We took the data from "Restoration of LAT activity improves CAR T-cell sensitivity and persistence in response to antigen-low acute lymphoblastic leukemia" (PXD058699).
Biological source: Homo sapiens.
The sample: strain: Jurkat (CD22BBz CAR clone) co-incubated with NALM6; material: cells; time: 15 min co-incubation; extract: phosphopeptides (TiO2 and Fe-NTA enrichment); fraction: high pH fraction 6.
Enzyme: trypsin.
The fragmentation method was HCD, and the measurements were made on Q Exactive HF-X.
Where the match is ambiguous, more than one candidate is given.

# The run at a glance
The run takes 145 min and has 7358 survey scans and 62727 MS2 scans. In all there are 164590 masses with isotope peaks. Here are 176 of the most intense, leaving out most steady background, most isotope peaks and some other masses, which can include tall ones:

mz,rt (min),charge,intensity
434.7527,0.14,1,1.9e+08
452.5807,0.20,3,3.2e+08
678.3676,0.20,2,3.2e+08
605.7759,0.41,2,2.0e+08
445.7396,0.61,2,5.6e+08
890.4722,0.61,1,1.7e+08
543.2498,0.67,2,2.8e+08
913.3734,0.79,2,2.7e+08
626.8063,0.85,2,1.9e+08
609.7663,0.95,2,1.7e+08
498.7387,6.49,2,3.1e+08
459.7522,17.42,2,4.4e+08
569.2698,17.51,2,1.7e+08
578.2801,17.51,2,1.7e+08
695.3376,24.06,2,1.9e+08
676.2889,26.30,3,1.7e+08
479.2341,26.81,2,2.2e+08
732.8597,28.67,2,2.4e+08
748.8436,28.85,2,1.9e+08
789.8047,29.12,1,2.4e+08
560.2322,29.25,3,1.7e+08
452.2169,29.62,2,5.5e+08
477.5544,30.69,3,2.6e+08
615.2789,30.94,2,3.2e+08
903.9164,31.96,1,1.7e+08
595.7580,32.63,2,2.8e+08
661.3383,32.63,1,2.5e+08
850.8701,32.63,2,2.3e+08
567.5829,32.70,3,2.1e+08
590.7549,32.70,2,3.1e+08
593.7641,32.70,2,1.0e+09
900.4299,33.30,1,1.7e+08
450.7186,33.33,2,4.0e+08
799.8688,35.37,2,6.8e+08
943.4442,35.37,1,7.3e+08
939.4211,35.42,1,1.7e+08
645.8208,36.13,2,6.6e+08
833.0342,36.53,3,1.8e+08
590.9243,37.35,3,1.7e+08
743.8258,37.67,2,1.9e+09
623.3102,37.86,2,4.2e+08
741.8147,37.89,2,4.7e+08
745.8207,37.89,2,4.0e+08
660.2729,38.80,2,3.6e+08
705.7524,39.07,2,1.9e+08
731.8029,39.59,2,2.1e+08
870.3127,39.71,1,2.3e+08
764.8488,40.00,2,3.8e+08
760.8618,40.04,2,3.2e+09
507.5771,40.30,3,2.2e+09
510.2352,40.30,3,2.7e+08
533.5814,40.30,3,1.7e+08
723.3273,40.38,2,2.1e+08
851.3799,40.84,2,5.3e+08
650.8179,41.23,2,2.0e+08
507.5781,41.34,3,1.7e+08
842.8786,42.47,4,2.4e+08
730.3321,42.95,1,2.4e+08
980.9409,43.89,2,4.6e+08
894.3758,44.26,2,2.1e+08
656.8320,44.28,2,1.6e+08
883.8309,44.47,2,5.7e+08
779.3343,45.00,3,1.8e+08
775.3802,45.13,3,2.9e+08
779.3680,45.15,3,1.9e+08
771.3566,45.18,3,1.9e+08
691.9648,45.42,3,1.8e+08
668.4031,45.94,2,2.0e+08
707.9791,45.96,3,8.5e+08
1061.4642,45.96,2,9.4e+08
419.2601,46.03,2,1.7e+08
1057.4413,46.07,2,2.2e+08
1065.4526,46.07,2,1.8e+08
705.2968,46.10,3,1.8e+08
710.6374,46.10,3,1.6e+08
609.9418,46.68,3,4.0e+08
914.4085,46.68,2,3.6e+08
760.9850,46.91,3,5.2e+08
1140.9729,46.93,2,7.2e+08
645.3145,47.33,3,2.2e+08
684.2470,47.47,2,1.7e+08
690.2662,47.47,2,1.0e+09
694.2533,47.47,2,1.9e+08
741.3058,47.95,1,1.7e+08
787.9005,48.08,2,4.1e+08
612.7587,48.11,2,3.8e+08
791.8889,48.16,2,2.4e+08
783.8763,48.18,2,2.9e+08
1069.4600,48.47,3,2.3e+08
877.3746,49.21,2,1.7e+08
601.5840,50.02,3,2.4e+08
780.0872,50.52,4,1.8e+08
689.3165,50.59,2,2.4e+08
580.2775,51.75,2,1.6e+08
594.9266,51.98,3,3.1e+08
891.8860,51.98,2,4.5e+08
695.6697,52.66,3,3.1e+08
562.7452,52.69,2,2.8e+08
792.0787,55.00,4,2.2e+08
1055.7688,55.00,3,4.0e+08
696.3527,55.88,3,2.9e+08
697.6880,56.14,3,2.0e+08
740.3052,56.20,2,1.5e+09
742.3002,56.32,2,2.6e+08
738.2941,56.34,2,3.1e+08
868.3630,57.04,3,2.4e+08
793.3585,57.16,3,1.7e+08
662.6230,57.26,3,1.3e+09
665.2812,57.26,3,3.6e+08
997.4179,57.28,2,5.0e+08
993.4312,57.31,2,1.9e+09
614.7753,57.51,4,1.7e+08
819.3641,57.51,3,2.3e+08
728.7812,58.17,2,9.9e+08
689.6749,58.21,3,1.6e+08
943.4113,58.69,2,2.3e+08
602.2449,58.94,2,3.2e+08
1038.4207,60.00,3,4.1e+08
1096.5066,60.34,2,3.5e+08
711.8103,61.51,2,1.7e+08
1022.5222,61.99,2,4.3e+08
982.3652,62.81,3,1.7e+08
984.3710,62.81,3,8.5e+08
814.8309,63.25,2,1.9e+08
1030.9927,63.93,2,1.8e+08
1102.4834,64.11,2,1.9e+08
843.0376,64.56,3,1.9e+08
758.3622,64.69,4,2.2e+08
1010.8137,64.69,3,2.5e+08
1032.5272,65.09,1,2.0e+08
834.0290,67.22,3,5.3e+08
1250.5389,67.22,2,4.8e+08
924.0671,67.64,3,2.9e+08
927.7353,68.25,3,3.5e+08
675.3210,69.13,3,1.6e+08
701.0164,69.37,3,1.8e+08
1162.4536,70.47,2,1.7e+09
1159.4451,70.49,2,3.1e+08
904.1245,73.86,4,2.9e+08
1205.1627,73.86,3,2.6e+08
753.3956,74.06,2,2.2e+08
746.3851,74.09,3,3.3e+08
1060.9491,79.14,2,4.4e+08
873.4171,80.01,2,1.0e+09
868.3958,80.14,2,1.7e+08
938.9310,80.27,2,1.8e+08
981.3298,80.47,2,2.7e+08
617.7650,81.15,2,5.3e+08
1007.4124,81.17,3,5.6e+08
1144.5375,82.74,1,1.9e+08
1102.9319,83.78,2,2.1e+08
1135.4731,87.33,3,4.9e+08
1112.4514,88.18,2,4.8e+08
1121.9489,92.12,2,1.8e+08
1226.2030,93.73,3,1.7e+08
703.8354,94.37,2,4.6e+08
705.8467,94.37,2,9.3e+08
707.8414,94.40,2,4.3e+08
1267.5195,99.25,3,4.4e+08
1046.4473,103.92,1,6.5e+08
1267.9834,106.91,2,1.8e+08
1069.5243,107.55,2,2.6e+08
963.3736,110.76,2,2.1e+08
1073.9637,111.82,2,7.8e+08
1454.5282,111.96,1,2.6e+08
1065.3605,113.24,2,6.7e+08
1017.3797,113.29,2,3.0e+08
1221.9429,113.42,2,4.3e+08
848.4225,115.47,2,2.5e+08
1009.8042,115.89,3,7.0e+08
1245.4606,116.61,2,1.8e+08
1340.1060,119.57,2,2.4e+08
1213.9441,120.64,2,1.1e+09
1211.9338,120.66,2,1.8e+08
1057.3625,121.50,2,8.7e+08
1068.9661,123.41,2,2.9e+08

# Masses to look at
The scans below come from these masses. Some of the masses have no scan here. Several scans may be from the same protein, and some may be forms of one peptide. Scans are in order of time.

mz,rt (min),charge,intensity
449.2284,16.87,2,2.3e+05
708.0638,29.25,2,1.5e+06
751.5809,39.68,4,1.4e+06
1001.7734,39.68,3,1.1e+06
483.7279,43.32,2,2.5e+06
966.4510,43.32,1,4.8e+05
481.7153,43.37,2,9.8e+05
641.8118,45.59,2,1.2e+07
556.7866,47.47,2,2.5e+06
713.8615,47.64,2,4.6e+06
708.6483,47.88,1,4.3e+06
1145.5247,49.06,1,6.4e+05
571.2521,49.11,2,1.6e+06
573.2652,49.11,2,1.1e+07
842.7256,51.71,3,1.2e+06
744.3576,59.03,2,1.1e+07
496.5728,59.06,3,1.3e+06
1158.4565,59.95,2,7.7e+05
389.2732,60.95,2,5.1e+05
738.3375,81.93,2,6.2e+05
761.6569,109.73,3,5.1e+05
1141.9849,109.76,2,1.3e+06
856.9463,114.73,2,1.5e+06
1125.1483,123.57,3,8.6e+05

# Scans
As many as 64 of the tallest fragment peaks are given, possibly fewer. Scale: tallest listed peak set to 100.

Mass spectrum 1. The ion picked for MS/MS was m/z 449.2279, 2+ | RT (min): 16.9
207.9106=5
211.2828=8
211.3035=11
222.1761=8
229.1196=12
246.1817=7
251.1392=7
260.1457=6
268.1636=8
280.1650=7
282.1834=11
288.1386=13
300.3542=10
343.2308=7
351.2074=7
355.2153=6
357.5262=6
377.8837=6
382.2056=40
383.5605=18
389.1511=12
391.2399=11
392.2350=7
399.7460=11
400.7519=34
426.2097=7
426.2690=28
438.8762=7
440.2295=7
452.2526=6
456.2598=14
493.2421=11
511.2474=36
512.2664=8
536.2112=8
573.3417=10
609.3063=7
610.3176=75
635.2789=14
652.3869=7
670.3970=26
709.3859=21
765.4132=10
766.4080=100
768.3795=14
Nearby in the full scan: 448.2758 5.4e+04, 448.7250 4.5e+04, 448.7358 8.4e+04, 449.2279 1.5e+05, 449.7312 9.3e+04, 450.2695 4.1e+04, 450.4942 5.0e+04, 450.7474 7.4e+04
Rank 1: MGVVEC[Carbamidomethyl]AK[Label:2H(4)] (firm)
From: Proliferation-associated protein 2G4 (PA2G4, Q9UQ80)
Fragment annotation: 222.1761: y2+ | 229.1196: VE internal | 260.1457: a3+ | 288.1386: b3+ | 382.2056: y3+ | 389.1511: VEC[Carbamidomethyl] internal | 493.2421: y4-H2O+ | 511.2474: y4+ | 610.3176: y5+ | 709.3859: y6+ | 766.4080: y7+

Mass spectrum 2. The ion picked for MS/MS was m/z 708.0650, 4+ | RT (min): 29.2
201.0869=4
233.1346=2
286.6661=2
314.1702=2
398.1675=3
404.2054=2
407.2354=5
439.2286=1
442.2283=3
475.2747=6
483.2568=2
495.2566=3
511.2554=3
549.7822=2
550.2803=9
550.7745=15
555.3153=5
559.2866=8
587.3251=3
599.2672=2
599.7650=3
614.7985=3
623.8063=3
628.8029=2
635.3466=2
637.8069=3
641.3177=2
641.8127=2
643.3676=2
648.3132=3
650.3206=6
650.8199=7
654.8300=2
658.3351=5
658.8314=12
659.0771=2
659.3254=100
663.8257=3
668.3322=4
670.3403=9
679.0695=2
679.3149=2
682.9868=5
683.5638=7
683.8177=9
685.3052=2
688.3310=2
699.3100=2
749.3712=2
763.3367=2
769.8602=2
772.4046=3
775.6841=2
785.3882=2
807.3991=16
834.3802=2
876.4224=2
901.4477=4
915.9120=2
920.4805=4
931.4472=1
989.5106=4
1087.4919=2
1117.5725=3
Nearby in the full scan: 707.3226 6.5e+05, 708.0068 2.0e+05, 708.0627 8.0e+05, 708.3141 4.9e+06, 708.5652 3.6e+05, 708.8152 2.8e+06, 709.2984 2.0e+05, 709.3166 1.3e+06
Rank 1: SR[Label:13C(6)]PQPAEEYEDDTER[Label:13C(6)]R[Label:13C(6)]S[Phospho]PT[Phospho]PER[Label:13C(6)] (fair); or SR[Label:13C(6)]PQPAEEYEDDT[Phospho]ER[Label:13C(6)]R[Label:13C(6)]SPT[Phospho]PER[Label:13C(6)] (speculative)
From: Titin (TTN, Q8WZ42)
Fragment annotation for the leading candidate: 233.1346: b2-NH3+ | 286.6661: b5++ | 407.2354: y3+ | 442.2283: b8-H2O++ | 475.2747: b4+ | 587.3251: y5-H3PO4+ | 643.3676: b6+ | 654.8300: y10-H3PO4++ | 683.5638: p-H3PO4++++ | 683.8177: p-H3PO4++++ 13C | 685.3052: y5+ | 769.8602: y12-H3PO4++ | 772.4046: b7+ | 834.3802: y13-H3PO4++ | 901.4477: b8+ | 915.9120: y14-H3PO4++

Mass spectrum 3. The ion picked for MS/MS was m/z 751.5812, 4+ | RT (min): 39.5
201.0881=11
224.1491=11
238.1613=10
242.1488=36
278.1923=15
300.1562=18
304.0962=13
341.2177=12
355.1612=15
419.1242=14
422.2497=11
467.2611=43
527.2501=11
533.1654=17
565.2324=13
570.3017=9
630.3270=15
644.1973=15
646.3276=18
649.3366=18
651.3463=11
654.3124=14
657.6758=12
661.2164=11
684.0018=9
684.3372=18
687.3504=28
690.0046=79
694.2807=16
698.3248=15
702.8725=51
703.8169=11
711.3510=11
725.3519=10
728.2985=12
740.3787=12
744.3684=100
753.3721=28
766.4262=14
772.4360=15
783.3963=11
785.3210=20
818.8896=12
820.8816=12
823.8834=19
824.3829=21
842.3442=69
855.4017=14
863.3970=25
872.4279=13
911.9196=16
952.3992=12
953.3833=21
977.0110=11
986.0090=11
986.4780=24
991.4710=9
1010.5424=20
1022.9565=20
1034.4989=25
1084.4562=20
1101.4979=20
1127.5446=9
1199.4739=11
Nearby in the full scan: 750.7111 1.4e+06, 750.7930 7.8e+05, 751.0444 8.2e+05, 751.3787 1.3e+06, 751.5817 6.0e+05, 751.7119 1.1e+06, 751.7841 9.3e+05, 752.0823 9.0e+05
Rank 1: VAEPGAEATS[Phospho]STGEESGSEHPPAVPM[Oxidation]HNK[Label:2H(4)] (tentative); or VAEPGAEATSS[Phospho]TGEESGSEHPPAVPM[Oxidation]HNK[Label:2H(4)] (speculative); or VAEPGAEAT[Phospho]SSTGEESGSEHPPAVPM[Oxidation]HNK[Label:2H(4)] (speculative); or VAEPGAEATSST[Phospho]GEESGSEHPPAVPM[Oxidation]HNK[Label:2H(4)] (speculative)
From: Ribosomal RNA processing protein 1 homolog B (RRP1B, Q14684)
Fragment annotation for the leading candidate: 300.1562: b3+ | 646.3276: y5+ | 654.3124: b7+ | 725.3519: b8+ | 818.8896: y15++ | 911.9196: y17++ | 1010.5424: y9+

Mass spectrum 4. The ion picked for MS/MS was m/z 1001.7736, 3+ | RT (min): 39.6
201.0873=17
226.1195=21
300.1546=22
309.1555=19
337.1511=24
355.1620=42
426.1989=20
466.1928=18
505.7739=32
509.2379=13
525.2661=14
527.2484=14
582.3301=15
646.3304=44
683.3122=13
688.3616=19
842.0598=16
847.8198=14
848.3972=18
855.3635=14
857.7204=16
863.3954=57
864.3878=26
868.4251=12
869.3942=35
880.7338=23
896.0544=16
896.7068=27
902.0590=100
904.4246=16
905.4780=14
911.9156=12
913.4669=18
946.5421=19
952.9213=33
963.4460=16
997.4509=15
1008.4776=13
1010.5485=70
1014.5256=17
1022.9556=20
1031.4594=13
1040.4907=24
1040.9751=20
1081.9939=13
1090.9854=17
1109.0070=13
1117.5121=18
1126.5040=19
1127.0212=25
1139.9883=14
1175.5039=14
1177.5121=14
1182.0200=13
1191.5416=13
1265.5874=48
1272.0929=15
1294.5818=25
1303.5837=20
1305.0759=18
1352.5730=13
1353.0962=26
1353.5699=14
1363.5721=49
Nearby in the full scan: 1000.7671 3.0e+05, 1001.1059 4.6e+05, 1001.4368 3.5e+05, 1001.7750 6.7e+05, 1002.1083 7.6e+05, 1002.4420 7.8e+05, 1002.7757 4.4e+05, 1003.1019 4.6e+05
Rank 1: VAEPGAEATS[Phospho]STGEESGSEHPPAVPM[Oxidation]HNK[Label:2H(4)] (speculative); or VAEPGAEAT[Phospho]SSTGEESGSEHPPAVPM[Oxidation]HNK[Label:2H(4)] (speculative); or VAEPGAEATSS[Phospho]TGEESGSEHPPAVPM[Oxidation]HNK[Label:2H(4)] (speculative); or VAEPGAEATSST[Phospho]GEESGSEHPPAVPM[Oxidation]HNK[Label:2H(4)] (speculative)
From: Ribosomal RNA processing protein 1 homolog B (RRP1B, Q14684)
Fragment annotation for the leading candidate: 226.1195: PGA internal | 300.1546: b3+ | 355.1620: AEPG internal | 426.1989: PGAEA internal | 505.7739: y9++ | 525.2661: b6+ | 527.2484: PGAEAT internal | 582.3301: y5-CH4SO+ | 646.3304: y5+ | 902.0590: y26+++ | 911.9156: y17++ | 946.5421: y9-CH4SO+ | 997.4509: y19-NH3++ | 1010.5485: y9+ | 1040.4907: y20-H3PO4++ | 1090.9854: y21-H3PO4++ | 1126.5040: y22-H3PO4++ | 1139.9883: y21++ | 1175.5039: y22++ | 1303.5837: y26-H3PO4++ | 1352.5730: y26++

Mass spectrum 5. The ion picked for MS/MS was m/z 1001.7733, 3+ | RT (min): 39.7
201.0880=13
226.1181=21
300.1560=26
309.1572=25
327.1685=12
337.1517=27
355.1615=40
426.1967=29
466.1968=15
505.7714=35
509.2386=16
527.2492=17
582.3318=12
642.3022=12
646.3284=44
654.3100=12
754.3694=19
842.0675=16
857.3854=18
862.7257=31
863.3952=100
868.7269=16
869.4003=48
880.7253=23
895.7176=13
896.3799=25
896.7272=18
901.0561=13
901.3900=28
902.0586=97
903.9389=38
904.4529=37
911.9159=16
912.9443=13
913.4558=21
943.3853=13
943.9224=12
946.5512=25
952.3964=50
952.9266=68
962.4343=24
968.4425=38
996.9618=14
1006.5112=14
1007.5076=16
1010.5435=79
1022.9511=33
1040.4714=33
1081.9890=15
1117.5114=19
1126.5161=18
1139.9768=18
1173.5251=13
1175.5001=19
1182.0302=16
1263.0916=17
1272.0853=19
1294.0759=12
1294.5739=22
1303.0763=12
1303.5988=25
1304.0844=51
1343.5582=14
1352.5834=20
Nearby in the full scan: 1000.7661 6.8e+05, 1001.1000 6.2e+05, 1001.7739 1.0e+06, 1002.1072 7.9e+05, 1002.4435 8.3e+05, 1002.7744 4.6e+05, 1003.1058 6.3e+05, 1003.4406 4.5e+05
Rank 1: VAEPGAEATSS[Phospho]TGEESGSEHPPAVPM[Oxidation]HNK[Label:2H(4)] (tentative); or VAEPGAEATS[Phospho]STGEESGSEHPPAVPM[Oxidation]HNK[Label:2H(4)] (speculative); or VAEPGAEATSST[Phospho]GEESGSEHPPAVPM[Oxidation]HNK[Label:2H(4)] (speculative)
From: Ribosomal RNA processing protein 1 homolog B (RRP1B, Q14684)
Fragment annotation for the leading candidate: 226.1181: PGA internal | 300.1560: b3+ | 355.1615: AEPG internal | 426.1967: PGAEA internal | 505.7714: y9++ | 527.2492: PGAEAT internal | 582.3318: y5-CH4SO+ | 646.3284: y5+ | 654.3100: b7+ | 754.3694: y14++ | 902.0586: y26+++ | 911.9159: y17++ | 962.4343: y18++ | 996.9618: y19-H3PO4++ | 1010.5435: y9+ | 1040.4714: y20-H3PO4++ | 1126.5161: y22-H3PO4++ | 1139.9768: y21++ | 1175.5001: y22++ | 1303.5988: y26-H3PO4++ | 1343.5582: y26-H2O++ | 1352.5834: y26++

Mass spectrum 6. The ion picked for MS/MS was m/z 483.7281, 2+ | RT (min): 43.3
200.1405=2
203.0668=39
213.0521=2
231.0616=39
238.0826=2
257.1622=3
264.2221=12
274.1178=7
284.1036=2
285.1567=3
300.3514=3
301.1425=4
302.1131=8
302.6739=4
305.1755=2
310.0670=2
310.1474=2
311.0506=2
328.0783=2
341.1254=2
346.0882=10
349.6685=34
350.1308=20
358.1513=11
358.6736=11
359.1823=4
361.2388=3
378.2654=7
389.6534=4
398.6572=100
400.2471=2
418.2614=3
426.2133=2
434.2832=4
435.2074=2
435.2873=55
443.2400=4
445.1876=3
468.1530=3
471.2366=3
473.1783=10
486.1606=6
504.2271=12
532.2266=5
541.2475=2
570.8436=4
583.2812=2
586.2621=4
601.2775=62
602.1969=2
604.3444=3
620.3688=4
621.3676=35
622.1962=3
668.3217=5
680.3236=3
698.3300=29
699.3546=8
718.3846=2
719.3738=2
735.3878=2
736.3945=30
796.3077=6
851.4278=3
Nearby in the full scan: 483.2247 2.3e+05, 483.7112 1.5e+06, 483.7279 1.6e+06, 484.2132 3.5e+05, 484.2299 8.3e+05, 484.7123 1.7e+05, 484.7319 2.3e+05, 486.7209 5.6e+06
Rank 1: DDDWGNIK[Label:2H(4)] (firm)
From: Ubiquitin carboxyl-terminal hydrolase 14 (USP14, P54578)
Fragment annotation: 203.0668: a2+ | 213.0521: b2-H2O+ | 231.0616: b2+ | 264.2221: y2+ | 285.1567: GNI internal | 302.6739: y5-NH3++ | 328.0783: b3-H2O+ | 346.0882: b3+ | 358.1513: WGN internal | 361.2388: y3-NH3+ | 378.2654: y3+ | 418.2614: y4-NH3+ | 426.2133: y7++ | 435.2873: y4+ | 471.2366: WGNI internal | 473.1783: DWGN internal | 604.3444: y5-NH3+ | 621.3676: y5+ | 718.3846: y6-H2O+ | 719.3738: y6-NH3+ | 736.3945: y6+ | 851.4278: y7+

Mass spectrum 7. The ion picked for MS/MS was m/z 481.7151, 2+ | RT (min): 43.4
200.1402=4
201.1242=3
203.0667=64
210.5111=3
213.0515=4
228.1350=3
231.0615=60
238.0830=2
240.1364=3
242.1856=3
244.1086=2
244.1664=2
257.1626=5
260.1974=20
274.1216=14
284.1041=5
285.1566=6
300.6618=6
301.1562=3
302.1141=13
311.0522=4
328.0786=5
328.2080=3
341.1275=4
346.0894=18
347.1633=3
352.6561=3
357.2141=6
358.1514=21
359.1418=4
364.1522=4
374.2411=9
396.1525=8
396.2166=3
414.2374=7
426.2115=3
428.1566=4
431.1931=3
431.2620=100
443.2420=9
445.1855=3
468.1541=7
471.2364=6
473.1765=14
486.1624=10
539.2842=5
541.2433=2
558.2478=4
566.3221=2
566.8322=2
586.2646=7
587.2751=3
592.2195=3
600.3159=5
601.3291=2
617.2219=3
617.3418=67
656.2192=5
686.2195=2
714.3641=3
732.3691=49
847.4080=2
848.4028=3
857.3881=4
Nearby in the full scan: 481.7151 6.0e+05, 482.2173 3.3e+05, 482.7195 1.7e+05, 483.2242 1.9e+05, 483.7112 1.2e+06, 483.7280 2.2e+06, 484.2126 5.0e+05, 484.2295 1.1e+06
Relative to scan 6, this peptide measures about 4.03 Da lighter. The peaks in common include that scan's b2+ and b3+. Moved by the same mass: that scan's y2+ to 260.1974, y3+ to 374.2411, y4+ to 431.2620, y5+ to 617.3418, y6+ to 732.3691.
Rank 1: DDDWGNIK (firm)
From: Ubiquitin carboxyl-terminal hydrolase 14 (USP14, P54578)
Fragment annotation: 200.1402: NI-CO internal | 203.0667: a2+ | 213.0515: b2-H2O+ | 228.1350: NI internal | 231.0615: b2+ | 242.1856: y2-H2O+ | 244.1086: WG internal | 260.1974: y2+ | 274.1216: DW-CO internal | 285.1566: GNI internal | 300.6618: y5-NH3++ | 302.1141: DW internal | 328.0786: b3-H2O+ | 346.0894: b3+ | 357.2141: y3-NH3+ | 358.1514: WGN internal | 374.2411: y3+ | 414.2374: y4-NH3+ | 431.2620: y4+ | 471.2364: WGNI internal | 473.1765: DWGN internal | 600.3159: y5-NH3+ | 617.3418: y5+ | 714.3641: y6-H2O+ | 732.3691: y6+

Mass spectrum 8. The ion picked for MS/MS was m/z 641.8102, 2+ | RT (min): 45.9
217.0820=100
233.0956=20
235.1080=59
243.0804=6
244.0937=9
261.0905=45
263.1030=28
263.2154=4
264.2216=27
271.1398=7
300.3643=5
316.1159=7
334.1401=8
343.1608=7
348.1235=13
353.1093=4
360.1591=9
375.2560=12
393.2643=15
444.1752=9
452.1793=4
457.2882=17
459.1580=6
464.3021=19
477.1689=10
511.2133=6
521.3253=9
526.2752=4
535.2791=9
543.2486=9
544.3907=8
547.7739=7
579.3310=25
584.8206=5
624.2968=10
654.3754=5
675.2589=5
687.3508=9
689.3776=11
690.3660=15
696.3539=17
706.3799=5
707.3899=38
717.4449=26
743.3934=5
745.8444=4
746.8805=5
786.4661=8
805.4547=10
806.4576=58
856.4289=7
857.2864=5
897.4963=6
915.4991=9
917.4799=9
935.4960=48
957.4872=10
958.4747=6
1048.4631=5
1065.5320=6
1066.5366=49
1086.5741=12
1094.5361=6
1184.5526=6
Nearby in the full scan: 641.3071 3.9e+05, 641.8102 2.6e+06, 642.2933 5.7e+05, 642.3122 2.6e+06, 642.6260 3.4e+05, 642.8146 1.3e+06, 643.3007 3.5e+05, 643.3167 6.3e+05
Rank 1: SEMEVQDAELK[Label:2H(4)] (firm)
From: Proliferation-associated protein 2G4 (PA2G4, Q9UQ80)
Fragment annotation: 217.0820: b2+ | 233.0956: EM-CO internal | 243.0804: EM-H2O internal | 244.0937: QD internal | 261.0905: EM internal | 264.2216: y2+ | 316.1159: DAE internal | 343.1608: VQD internal | 348.1235: b3+ | 360.1591: MEV internal | 375.2560: y3-H2O+ | 393.2643: y3+ | 444.1752: QDAE internal | 459.1580: b4-H2O+ | 464.3021: y4+ | 477.1689: b4+ | 579.3310: y5+ | 689.3776: y6-H2O+ | 690.3660: y6-NH3+ | 707.3899: y6+ | 806.4576: y7+ | 917.4799: y8-H2O+ | 935.4960: y8+ | 1066.5366: y9+

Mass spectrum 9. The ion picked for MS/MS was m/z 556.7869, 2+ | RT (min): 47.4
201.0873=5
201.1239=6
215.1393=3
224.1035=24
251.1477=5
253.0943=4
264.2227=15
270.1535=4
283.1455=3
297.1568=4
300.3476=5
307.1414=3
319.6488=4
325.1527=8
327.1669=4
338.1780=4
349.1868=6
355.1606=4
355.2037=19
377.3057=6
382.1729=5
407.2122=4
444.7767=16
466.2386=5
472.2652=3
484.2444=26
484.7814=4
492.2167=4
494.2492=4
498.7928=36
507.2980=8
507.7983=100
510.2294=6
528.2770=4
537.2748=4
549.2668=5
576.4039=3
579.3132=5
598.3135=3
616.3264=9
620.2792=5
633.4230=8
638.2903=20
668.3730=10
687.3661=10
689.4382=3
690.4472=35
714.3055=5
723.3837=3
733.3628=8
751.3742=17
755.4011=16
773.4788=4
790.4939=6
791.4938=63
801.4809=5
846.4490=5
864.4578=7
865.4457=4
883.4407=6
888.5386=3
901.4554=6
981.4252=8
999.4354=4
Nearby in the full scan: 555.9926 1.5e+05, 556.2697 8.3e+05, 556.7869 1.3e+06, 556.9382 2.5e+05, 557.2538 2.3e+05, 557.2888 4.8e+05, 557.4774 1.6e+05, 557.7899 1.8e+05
Rank 1: GS[Phospho]PTGGAQLLK[Label:2H(4)] (firm)
From: Ribosomal RNA processing protein 1 homolog B (RRP1B, Q14684)
Fragment annotation: 224.1035: b3-H3PO4+ | 264.2227: y2+ | 325.1527: b4-H3PO4+ | 377.3057: y3+ | 382.1729: b5-H3PO4+ | 444.7767: y9++ | 507.7983: p-H3PO4++ | 510.2294: b7-H3PO4+ | 528.2770: y10++ | 576.4039: y5+ | 633.4230: y6+ | 638.2903: b8-H3PO4+ | 690.4472: y7+ | 751.3742: b9-H3PO4+ | 773.4788: y8-H2O+ | 791.4938: y8+ | 864.4578: b10-H3PO4+ | 888.5386: y9+

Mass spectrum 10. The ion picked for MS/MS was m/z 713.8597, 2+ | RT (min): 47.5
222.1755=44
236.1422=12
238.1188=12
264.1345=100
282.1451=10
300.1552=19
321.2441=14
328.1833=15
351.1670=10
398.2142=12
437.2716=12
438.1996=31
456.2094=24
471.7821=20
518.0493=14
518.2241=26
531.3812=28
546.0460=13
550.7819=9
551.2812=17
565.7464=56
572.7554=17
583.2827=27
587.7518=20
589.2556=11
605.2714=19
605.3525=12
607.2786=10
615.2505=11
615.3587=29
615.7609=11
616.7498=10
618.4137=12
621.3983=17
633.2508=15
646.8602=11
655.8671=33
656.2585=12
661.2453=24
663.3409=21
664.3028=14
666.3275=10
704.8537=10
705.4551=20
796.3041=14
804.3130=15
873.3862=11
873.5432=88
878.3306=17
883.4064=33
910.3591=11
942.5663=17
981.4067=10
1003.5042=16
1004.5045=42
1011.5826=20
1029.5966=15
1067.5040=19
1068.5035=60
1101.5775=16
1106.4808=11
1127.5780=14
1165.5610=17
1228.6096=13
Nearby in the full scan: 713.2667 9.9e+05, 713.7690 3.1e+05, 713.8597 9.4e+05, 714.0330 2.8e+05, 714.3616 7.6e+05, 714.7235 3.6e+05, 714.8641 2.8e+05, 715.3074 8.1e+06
Rank 1: TPTSS[Phospho]PASSPLVAK[Label:2H(4)] (firm)
From: Ribosomal RNA processing protein 1 homolog B (RRP1B, Q14684)
Fragment annotation: 222.1755: y2+ | 282.1451: b3-H2O+ | 300.1552: b3+ | 321.2441: y3+ | 437.2716: y9++ | 456.2094: b5-H3PO4+ | 471.7821: y10-H3PO4++ | 531.3812: y5+ | 618.4137: y6+ | 663.3409: y13++ | 704.8537: p-H2O++ | 705.4551: y7+ | 873.5432: y9+ | 878.3306: b9-H2O+ | 942.5663: y10-H3PO4+ | 1029.5966: y11-H3PO4+ | 1106.4808: b11+ | 1127.5780: y11+ | 1228.6096: y12+

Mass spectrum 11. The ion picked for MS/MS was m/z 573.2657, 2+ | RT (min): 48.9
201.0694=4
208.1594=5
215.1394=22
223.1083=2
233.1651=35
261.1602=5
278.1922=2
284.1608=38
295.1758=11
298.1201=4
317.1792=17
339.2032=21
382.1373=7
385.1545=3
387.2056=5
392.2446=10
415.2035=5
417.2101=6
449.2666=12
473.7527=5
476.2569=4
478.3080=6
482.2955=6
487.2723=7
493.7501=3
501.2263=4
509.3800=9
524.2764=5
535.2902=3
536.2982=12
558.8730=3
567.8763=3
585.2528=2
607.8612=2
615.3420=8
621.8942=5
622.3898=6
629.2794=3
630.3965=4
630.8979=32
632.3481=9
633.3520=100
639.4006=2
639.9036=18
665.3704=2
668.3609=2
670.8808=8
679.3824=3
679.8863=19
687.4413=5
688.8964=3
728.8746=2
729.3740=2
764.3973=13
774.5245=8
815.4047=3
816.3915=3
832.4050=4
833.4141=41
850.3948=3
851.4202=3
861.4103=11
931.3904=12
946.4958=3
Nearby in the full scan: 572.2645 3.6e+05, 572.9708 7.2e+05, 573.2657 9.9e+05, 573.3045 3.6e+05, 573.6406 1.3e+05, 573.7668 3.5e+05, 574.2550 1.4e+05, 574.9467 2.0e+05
Rank 1: TLS[Phospho]MPSGPSGK[Label:2H(4)] (firm)
From: Guanine nucleotide exchange factor subunit RIC1 (RIC1, Q4ADV7)
Fragment annotation: 208.1594: y2+ | 215.1394: b2+ | 284.1608: b3-H3PO4+ | 317.1792: y7++ | 382.1373: b3+ | 392.2446: y4+ | 415.2035: b4-H3PO4+ | 417.2101: y9-H3PO4++ | 449.2666: y5+ | 473.7527: y10-H3PO4++ | 524.2764: p-H3PO4++ | 536.2982: y6+ | 615.3420: y7-H2O+ | 633.3520: y7+ | 764.3973: y8+ | 833.4141: y9-H3PO4+ | 931.3904: y9+ | 946.4958: y10-H3PO4+

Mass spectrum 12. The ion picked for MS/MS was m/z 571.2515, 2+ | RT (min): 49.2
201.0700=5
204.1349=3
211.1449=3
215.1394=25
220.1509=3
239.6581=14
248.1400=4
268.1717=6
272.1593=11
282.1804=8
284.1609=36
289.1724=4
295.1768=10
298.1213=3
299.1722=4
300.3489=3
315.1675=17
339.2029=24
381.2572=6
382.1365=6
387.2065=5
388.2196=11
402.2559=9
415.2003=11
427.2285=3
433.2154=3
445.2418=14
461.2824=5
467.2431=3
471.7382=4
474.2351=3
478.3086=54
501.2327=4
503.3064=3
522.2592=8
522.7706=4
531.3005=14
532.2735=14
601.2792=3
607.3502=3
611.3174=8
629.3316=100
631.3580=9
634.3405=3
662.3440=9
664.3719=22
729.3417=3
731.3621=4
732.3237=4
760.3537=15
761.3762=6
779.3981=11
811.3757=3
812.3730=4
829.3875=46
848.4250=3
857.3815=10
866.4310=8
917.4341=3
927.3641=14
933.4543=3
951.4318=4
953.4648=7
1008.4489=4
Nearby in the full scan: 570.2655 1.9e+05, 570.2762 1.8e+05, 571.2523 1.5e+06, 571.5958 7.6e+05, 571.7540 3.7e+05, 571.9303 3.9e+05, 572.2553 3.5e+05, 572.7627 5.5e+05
Relative to scan 11, this peptide measures about 4.03 Da lighter. The peaks in common include scan 11's b2+ and b3+. Shifted by that mass: that scan's y2+ to 204.1349, y4+ to 388.2196, y5+ to 445.2418, y6+ to 532.2735, y7+ to 629.3316.
Rank 1: TLS[Phospho]MPSGPSGK (firm)
From: Guanine nucleotide exchange factor subunit RIC1 (RIC1, Q4ADV7)
Fragment annotation: 204.1349: y2+ | 215.1394: b2+ | 284.1609: b3-H3PO4+ | 315.1675: y7++ | 382.1365: b3+ | 388.2196: y4+ | 415.2003: b4-H3PO4+ | 427.2285: y5-H2O+ | 445.2418: y5+ | 471.7382: y10-H3PO4++ | 522.2592: p-H3PO4++ | 532.2735: y6+ | 611.3174: y7-H2O+ | 629.3316: y7+ | 829.3875: y9-H3PO4+ | 927.3641: y9+

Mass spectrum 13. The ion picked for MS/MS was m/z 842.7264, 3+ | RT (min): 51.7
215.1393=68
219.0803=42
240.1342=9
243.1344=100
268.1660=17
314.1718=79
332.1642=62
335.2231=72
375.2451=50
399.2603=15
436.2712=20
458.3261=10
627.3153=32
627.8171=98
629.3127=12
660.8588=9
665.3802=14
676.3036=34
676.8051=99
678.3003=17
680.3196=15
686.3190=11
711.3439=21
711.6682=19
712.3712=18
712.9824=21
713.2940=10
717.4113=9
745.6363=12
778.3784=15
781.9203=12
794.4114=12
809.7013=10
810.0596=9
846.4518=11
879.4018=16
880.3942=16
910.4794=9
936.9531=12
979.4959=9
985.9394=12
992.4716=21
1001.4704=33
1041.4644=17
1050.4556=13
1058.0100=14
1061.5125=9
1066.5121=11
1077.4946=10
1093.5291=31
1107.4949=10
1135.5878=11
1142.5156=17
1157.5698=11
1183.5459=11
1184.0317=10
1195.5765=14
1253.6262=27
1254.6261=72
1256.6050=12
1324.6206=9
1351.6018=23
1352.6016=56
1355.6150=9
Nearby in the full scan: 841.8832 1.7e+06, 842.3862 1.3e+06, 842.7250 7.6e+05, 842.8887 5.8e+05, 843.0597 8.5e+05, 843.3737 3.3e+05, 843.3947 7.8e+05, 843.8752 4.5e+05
Rank 1: LEAIEDDSVK[Label:2H(4)]ETDS[Phospho]SSASAATPSK[Label:2H(4)] (fair); or LEAIEDDSVK[Label:2H(4)]ETDSSS[Phospho]ASAATPSK[Label:2H(4)] (speculative)
From: Ubiquitin carboxyl-terminal hydrolase 14 (USP14, P54578), if the peptide is right
Fragment annotation for the leading candidate: 215.1393: a2+ | 243.1344: b2+ | 314.1718: b3+ | 335.2231: y3+ | 436.2712: y4+ | 665.3802: y7+ | 810.0596: p-H3PO4+++ | 910.4794: y10+ | 936.9531: y19-H3PO4++ | 979.4959: y11-H3PO4+ | 985.9394: y19++ | 1001.4704: y20-H3PO4++ | 1041.4644: y20-H2O++ | 1050.4556: y20++ | 1058.0100: y21-H3PO4++ | 1093.5291: y22-H3PO4++ | 1142.5156: y22++ | 1195.5765: y13-H3PO4+ | 1324.6206: y14-H3PO4+

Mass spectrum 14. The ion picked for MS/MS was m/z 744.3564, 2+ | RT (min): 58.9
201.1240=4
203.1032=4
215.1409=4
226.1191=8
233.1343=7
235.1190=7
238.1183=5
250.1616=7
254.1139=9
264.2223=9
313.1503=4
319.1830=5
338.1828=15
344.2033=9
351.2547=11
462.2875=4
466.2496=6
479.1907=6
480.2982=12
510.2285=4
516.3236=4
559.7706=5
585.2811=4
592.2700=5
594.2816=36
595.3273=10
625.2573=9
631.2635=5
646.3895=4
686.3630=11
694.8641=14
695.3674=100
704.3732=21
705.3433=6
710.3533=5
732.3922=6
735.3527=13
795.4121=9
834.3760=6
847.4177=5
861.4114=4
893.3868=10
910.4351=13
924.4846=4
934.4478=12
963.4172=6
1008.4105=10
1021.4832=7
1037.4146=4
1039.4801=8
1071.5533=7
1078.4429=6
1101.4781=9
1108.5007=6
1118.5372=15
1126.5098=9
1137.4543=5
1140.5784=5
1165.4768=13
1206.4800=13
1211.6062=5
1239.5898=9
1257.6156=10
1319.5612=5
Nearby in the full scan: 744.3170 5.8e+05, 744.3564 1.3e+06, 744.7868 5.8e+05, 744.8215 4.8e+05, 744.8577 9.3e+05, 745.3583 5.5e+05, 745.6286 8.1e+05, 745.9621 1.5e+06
Rank 1: SR[Label:13C(6)]S[Phospho]FTLDDESLK[Label:2H(4)] (firm)
From: Proline and serine-rich protein 2 (PROSER2, Q86WR7)
Fragment annotation: 201.1240: SL internal | 215.1409: TL internal | 233.1343: b2-NH3+ | 250.1616: b2+ | 264.2223: y2+ | 319.1830: b3-H3PO4+ | 351.2547: y3+ | 462.2875: y4-H2O+ | 466.2496: b4-H3PO4+ | 480.2982: y4+ | 595.3273: y5+ | 695.3674: p-H3PO4++ | 710.3533: y6+ | 735.3527: p-H2O++ | 795.4121: b7-H3PO4+ | 893.3868: b7+ | 910.4351: b8-H3PO4+ | 924.4846: y8+ | 1008.4105: b8+ | 1039.4801: b9-H3PO4+ | 1071.5533: y9+ | 1126.5098: b10-H3PO4+ | 1137.4543: b9+ | 1140.5784: y10-H3PO4+ | 1206.4800: b10-H2O+ | 1239.5898: b11-H3PO4+ | 1319.5612: b11-H2O+

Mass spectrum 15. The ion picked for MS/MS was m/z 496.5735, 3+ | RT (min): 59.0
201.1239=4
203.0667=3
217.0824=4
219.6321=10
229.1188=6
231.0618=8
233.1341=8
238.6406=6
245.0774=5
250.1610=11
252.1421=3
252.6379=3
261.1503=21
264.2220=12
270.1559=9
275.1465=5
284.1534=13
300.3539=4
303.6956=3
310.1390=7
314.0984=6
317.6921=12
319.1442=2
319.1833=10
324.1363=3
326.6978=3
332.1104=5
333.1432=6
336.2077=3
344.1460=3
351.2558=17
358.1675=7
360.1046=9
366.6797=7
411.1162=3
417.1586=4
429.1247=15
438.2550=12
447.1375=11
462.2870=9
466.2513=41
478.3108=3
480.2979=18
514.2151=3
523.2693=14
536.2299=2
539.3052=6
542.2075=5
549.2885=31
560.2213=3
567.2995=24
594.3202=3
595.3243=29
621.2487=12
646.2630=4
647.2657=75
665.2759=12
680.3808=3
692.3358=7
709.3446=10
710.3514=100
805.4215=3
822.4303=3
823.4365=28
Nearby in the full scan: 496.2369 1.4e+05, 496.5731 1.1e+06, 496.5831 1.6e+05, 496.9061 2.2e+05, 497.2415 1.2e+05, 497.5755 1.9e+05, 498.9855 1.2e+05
The same neutral mass as scan 14, in a different charge state and at about the same time. The peaks in common include scan 14's b2+, y2+, y3+, y4+, y5+ and y6+.
Rank 1: SR[Label:13C(6)]S[Phospho]FTLDDESLK[Label:2H(4)] (firm)
From: Proline and serine-rich protein 2 (PROSER2, Q86WR7)
Fragment annotation: 201.1239: SL internal | 203.0667: DD-CO internal | 217.0824: ES internal | 229.1188: LD internal | 231.0618: DD internal | 233.1341: b2-NH3+ | 245.0774: DE internal | 250.1610: b2+ | 264.2220: y2+ | 284.1534: b5-H3PO4++ | 314.0984: DES-H2O internal | 319.1833: b3-H3PO4+ | 324.1363: b5-H2O++ | 332.1104: DES internal | 333.1432: b5++ | 344.1460: LDD internal | 351.2558: y3+ | 360.1046: DDE internal | 417.1586: b3+ | 447.1375: DDES internal | 462.2870: y4-H2O+ | 466.2513: b4-H3PO4+ | 480.2979: y4+ | 560.2213: b9-H2O++ | 567.2995: b5-H3PO4+ | 595.3243: y5+ | 647.2657: b5-H2O+ | 665.2759: b5+ | 680.3808: b6-H3PO4+ | 692.3358: y6-H2O+ | 710.3514: y6+ | 805.4215: y7-H2O+ | 823.4365: y7+

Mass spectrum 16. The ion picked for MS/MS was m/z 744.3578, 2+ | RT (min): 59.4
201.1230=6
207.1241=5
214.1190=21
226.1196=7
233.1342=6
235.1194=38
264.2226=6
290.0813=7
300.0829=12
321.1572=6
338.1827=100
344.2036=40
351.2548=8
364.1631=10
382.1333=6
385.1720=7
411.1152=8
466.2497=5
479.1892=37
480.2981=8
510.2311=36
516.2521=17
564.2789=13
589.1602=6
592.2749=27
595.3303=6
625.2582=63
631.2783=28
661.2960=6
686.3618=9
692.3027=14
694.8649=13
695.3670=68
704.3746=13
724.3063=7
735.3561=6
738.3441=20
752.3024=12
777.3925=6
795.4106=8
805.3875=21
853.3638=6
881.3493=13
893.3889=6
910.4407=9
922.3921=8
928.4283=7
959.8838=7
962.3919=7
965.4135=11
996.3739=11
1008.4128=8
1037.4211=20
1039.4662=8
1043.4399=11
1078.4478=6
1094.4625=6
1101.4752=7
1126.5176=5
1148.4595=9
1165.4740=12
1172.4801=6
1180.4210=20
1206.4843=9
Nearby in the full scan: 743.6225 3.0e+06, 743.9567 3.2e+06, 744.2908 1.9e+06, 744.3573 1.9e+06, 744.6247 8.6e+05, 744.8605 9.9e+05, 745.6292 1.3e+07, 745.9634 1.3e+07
Rank 1: SR[Label:13C(6)]S[Phospho]FTLDDESLK[Label:2H(4)] (tentative); or SR[Label:13C(6)]SFT[Phospho]LDDESLK[Label:2H(4)] (speculative); or S[Phospho]R[Label:13C(6)]SFTLDDESLK[Label:2H(4)] (speculative)
From: Proline and serine-rich protein 2 (PROSER2, Q86WR7)
Fragment annotation for the leading candidate: 233.1342: b2-NH3+ | 264.2226: y2+ | 351.2548: y3+ | 466.2497: b4-H3PO4+ | 480.2981: y4+ | 595.3303: y5+ | 695.3670: p-H3PO4++ | 735.3561: p-H2O++ | 795.4106: b7-H3PO4+ | 893.3889: b7+ | 910.4407: b8-H3PO4+ | 1008.4128: b8+ | 1126.5176: b10-H3PO4+ | 1206.4843: b10-H2O+

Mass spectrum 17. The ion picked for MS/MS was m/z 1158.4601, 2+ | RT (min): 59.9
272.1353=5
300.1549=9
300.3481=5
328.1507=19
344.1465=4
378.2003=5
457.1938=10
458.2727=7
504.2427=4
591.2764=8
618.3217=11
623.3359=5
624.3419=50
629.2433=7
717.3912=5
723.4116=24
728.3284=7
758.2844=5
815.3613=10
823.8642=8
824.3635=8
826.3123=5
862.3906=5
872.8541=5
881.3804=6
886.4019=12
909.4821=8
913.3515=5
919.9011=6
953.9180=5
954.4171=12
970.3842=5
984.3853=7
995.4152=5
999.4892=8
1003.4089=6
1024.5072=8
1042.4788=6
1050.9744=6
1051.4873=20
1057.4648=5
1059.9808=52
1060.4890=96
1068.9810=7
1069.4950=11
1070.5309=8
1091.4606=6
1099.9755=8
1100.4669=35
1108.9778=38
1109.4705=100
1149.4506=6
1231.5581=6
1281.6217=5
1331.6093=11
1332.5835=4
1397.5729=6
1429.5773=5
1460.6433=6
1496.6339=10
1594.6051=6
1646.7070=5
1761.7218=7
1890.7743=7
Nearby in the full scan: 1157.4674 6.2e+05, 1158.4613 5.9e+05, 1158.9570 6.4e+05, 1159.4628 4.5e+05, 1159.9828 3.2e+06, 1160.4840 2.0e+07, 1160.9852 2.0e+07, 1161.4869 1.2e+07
Rank 1: [Acetyl]-ADVEDGEETC[Carbamidomethyl]ALASHSGS[Phospho]SGSK (tentative); or [Acetyl]-ADVEDGEETC[Carbamidomethyl]ALASHS[Phospho]GSSGSK (speculative); or [Acetyl]-ADVEDGEETC[Carbamidomethyl]ALASHSGSSGS[Phospho]K (speculative)
From: RING-box protein 2 (RNF7, Q9UBF6)
Fragment annotation for the leading candidate: 300.1549: a3+ | 328.1507: b3+ | 344.1465: DVE internal | 378.2003: y4+ | 457.1938: b4+ | 504.2427: y6-H3PO4+ | 591.2764: y7-H3PO4+ | 629.2433: b6+ | 728.3284: y8-H3PO4+ | 758.2844: b7+ | 815.3613: y9-H3PO4+ | 823.8642: y17-H3PO4++ | 824.3635: y17-H3PO4++ 13C | 826.3123: y8+ | 872.8541: y17++ | 881.3804: y18-H3PO4++ | 886.4019: y10-H3PO4+ | 913.3515: y9+ | 984.3853: y10+ | 995.4152: y20-H3PO4++ | 999.4892: y11-H3PO4+ | 1070.5309: y12-H3PO4+ | 1109.4705: p-H3PO4++ | 1149.4506: p-H2O++ | 1331.6093: y14-H3PO4+ | 1429.5773: y14+ | 1460.6433: y15-H3PO4+ | 1646.7070: y17-H3PO4+ | 1761.7218: y18-H3PO4+ | 1890.7743: y19-H3PO4+

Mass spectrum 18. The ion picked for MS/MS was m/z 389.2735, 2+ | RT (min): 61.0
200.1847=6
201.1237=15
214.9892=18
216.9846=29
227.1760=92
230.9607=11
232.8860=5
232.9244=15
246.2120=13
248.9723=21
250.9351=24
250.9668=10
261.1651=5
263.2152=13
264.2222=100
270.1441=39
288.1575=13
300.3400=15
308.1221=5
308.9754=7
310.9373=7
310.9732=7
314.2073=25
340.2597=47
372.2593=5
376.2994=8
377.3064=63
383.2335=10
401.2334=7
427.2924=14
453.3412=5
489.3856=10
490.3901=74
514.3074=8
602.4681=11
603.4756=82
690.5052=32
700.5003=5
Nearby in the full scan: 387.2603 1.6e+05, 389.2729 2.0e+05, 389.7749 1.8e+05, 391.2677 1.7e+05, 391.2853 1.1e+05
Rank 1: SSILIIK[Label:2H(4)] (good); or SSLIILK[Label:2H(4)] (speculative); or SSLIIIK[Label:2H(4)] (speculative)
From: Titin (TTN, Q8WZ42) (or a close relative)
Fragment annotation for the leading candidate: 201.1237: SI internal | 227.1760: IL internal | 246.2120: y2-H2O+ | 264.2222: y2+ | 270.1441: b3-H2O+ | 288.1575: b3+ | 314.2073: SIL internal | 340.2597: ILI internal | 377.3064: y3+ | 383.2335: b4-H2O+ | 427.2924: SILI internal | 453.3412: ILII internal | 490.3901: y4+ | 603.4756: y5+ | 690.5052: y6+

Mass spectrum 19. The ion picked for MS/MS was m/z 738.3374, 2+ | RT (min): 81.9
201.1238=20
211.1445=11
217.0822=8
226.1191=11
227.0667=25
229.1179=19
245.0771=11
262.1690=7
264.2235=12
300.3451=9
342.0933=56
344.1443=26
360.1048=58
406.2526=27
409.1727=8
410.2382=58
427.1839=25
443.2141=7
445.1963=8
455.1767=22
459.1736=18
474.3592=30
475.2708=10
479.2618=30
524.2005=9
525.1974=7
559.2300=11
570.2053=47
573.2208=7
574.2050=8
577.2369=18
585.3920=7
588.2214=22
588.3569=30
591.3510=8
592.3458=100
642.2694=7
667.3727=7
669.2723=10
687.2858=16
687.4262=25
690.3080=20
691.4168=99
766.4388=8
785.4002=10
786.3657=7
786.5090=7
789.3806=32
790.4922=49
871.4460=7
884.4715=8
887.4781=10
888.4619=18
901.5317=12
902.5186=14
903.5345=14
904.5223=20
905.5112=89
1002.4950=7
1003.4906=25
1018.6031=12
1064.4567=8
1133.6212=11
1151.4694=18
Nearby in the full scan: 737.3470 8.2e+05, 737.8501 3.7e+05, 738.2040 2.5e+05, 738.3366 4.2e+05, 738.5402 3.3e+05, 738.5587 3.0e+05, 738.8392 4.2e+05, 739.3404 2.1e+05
Rank 1: DDIEDIC[Carbamidomethyl]IS[Phospho]AIK[Label:2H(4)] (fair)
From: Dynein axonemal heavy chain 8 (DNAH8, Q96JB1), if the peptide is right
Fragment annotation: 264.2235: y2+ | 344.1443: b3+ | 455.1767: b4-H2O+ | 570.2053: b5-H2O+ | 588.2214: b5+ | 790.4922: y7-H3PO4+ | 888.4619: y7+ | 905.5112: y8-H3PO4+ | 1003.4906: y8+

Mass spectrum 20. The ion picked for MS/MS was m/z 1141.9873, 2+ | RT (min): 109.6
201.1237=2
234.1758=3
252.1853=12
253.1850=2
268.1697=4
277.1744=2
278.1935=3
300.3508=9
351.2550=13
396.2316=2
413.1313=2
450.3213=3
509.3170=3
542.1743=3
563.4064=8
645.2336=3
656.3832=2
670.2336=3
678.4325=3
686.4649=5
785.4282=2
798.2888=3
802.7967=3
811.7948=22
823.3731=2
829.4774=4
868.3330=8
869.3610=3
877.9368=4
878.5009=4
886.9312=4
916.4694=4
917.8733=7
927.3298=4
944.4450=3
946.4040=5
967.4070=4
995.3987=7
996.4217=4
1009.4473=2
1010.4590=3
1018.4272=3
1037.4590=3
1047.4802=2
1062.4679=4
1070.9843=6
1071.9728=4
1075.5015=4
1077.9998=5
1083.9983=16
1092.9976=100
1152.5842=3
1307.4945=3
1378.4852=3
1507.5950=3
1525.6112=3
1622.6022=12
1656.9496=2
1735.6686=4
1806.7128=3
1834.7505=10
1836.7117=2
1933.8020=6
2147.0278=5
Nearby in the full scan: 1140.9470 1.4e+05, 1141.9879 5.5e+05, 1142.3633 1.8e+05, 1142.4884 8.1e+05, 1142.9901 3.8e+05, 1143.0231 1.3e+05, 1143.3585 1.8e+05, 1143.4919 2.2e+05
Rank 1: S[Phospho]GEDEQQEQT[Phospho]IAEDLVVTK[Label:2H(4)] (good)
From: Proliferation-associated protein 2G4 (PA2G4, Q9UQ80)
Fragment annotation: 201.1237: VT internal | 234.1758: y2-H2O+ | 252.1853: y2+ | 351.2550: y3+ | 450.3213: y4+ | 563.4064: y5+ | 678.4325: y6+ | 916.4694: y16-H3PO4++ | 1092.9976: p-H3PO4++ | 1735.6686: b15-H3PO4+ | 1834.7505: b16-H3PO4+ | 1933.8020: b17-H3PO4+

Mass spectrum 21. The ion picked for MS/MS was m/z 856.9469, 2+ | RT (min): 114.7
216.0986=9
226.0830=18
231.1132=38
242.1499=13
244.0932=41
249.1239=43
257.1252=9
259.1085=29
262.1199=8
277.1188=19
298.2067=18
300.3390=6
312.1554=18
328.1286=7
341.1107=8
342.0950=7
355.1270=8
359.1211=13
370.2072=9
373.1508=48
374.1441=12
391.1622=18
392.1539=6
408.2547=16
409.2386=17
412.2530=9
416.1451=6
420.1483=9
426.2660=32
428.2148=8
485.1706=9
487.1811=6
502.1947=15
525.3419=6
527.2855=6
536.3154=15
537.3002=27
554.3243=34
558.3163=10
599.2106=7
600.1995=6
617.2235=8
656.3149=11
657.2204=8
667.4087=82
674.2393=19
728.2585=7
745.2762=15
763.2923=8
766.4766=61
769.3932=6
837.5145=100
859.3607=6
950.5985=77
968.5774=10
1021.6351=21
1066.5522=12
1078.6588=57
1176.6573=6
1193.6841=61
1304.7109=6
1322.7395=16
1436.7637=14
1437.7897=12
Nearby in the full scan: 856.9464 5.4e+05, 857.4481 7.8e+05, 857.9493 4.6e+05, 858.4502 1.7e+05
Rank 1: EFNEDGALAVLQQFK[Label:2H(4)] (firm)
From: Heterogeneous nuclear ribonucleoprotein Q (SYNCRIP, O60506)
Fragment annotation: 216.0986: NE-CO internal | 226.0830: NE-H2O internal | 242.1499: LQ internal | 244.0932: NE internal | 249.1239: a2+ | 257.1252: QQ internal | 259.1085: b2-H2O+ | 262.1199: FN internal | 277.1188: b2+ | 298.2067: y2+ | 341.1107: NED-H2O internal | 359.1211: NED internal | 370.2072: LQQ internal | 373.1508: b3-H2O+ | 391.1622: b3+ | 408.2547: y3-H2O+ | 409.2386: y3-NH3+ | 412.2530: AVLQ internal | 416.1451: NEDG internal | 426.2660: y3+ | 502.1947: b4-H2O+ | 536.3154: y4-H2O+ | 537.3002: y4-NH3+ | 554.3243: y4+ | 617.2235: b5-H2O+ | 667.4087: y5+ | 674.2393: b6-H2O+ | 745.2762: b7-H2O+ | 763.2923: b7+ | 766.4766: y6+ | 837.5145: y7+ | 950.5985: y8+ | 1021.6351: y9+ | 1078.6588: y10+ | 1176.6573: y11-NH3+ | 1193.6841: y11+ | 1304.7109: y12-H2O+ | 1322.7395: y12+ | 1436.7637: y13+

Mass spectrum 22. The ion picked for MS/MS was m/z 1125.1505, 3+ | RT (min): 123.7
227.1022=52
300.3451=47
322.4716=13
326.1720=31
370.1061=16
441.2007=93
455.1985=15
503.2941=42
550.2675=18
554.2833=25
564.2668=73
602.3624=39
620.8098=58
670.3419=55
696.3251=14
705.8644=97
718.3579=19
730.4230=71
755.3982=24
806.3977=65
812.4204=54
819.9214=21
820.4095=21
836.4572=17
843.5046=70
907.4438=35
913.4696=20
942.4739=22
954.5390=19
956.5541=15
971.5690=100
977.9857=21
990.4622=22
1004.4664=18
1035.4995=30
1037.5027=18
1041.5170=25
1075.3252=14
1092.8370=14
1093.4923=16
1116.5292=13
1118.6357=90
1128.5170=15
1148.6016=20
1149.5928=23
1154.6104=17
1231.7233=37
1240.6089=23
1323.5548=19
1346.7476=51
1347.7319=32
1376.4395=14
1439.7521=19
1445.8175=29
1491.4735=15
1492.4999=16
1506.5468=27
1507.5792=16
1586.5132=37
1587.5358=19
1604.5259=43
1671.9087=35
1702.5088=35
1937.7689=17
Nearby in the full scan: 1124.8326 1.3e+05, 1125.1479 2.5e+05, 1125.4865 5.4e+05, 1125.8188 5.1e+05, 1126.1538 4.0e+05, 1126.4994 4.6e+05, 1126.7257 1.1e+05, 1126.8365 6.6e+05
Rank 1: TS[Phospho]DDGGDS[Phospho]PEHDTDIPEVDLFQLQVNTLR (tentative); or T[Phospho]SDDGGDS[Phospho]PEHDTDIPEVDLFQLQVNTLR (speculative); or TSDDGGDS[Phospho]PEHDT[Phospho]DIPEVDLFQLQVNTLR (speculative)
From: Histone deacetylase complex subunit SAP30L (SAP30L, Q9HAJ7), if the peptide is right
Fragment annotation for the leading candidate: 326.1720: DIP internal | 441.2007: PEVD internal | 503.2941: y4+ | 554.2833: PEVDL internal | 602.3624: y5+ | 730.4230: y6+ | 836.4572: y14++ | 843.5046: y7+ | 954.5390: y8-NH3+ | 971.5690: y8+ | 1118.6357: y9+ | 1231.7233: y10+ | 1346.7476: y11+ | 1376.4395: b13-H3PO4+ | 1445.8175: y12+ | 1491.4735: b14-H3PO4+ | 1604.5259: b15-H3PO4+ | 1671.9087: y14+ | 1702.5088: b15+

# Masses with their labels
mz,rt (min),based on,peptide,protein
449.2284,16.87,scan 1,MGVVEC[Carbamidomethyl]AK[Label:2H(4)],PA2G4
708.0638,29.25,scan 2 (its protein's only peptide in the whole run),SR[Label:13C(6)]PQPAEEYEDDTER[Label:13C(6)]R[Label:13C(6)]S[Phospho]PT[Phospho]PER[Label:13C(6)] (site uncertain),TTN (rests on one peptide)
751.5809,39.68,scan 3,VAEPGAEATS[Phospho]STGEESGSEHPPAVPM[Oxidation]HNK[Label:2H(4)] (site uncertain),RRP1B
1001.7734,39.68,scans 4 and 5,VAEPGAEATSS[Phospho]TGEESGSEHPPAVPM[Oxidation]HNK[Label:2H(4)] (site uncertain),RRP1B
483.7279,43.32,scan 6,DDDWGNIK[Label:2H(4)],USP14
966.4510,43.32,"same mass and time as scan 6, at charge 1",DDDWGNIK[Label:2H(4)],USP14
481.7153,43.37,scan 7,DDDWGNIK,USP14
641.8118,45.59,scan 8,SEMEVQDAELK[Label:2H(4)],PA2G4
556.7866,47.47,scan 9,GS[Phospho]PTGGAQLLK[Label:2H(4)],RRP1B
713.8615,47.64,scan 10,TPTSS[Phospho]PASSPLVAK[Label:2H(4)],RRP1B
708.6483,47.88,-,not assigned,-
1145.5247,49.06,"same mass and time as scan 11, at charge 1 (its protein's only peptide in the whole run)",TLS[Phospho]MPSGPSGK[Label:2H(4)],RIC1 (rests on one peptide)
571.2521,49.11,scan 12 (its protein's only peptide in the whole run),TLS[Phospho]MPSGPSGK,RIC1 (rests on one peptide)
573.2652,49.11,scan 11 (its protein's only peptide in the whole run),TLS[Phospho]MPSGPSGK[Label:2H(4)],RIC1 (rests on one peptide)
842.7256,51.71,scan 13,LEAIEDDSVK[Label:2H(4)]ETDS[Phospho]SSASAATPSK[Label:2H(4)] (uncertain),"USP14, if the peptide is right"
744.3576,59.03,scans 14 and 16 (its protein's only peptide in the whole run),SR[Label:13C(6)]S[Phospho]FTLDDESLK[Label:2H(4)],PROSER2 (rests on one peptide)
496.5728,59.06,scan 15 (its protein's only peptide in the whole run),SR[Label:13C(6)]S[Phospho]FTLDDESLK[Label:2H(4)],PROSER2 (rests on one peptide)
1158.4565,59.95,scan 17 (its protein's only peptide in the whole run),[Acetyl]-ADVEDGEETC[Carbamidomethyl]ALASHSGS[Phospho]SGSK (site uncertain),RNF7 (rests on one peptide)
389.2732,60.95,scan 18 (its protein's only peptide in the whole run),SSILIIK[Label:2H(4)],TTN (or a close relative) (rests on one peptide)
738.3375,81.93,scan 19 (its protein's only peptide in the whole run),DDIEDIC[Carbamidomethyl]IS[Phospho]AIK[Label:2H(4)] (uncertain),"DNAH8, if the peptide is right (rests on one peptide)"
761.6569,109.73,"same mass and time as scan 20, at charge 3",S[Phospho]GEDEQQEQT[Phospho]IAEDLVVTK[Label:2H(4)],PA2G4
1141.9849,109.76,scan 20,S[Phospho]GEDEQQEQT[Phospho]IAEDLVVTK[Label:2H(4)],PA2G4
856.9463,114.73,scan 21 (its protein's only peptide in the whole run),EFNEDGALAVLQQFK[Label:2H(4)],SYNCRIP (rests on one peptide)
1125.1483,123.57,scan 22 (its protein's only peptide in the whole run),TS[Phospho]DDGGDS[Phospho]PEHDTDIPEVDLFQLQVNTLR (uncertain),"SAP30L, if the peptide is right (rests on one peptide)"

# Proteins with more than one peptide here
- Scans 1, 8 and 20: 3 peptides of Proliferation-associated protein 2G4 (PA2G4, Q9UQ80). These scans cover residues 2-20, 291-298 and 345-355 of its 394 residues.
- Scans 2 and 18: 2 peptides of Titin (TTN, Q8WZ42). These scans cover residues 19880-19886 and 33219-33240 of its 34350 residues. 1 of the peptides could also come from a close relative.
- Scans 3, 4, 5, 9 and 10: 3 peptides of Ribosomal RNA processing protein 1 homolog B (RRP1B, Q14684). These scans cover residues 443-471, 512-522 and 728-741 of its 758 residues.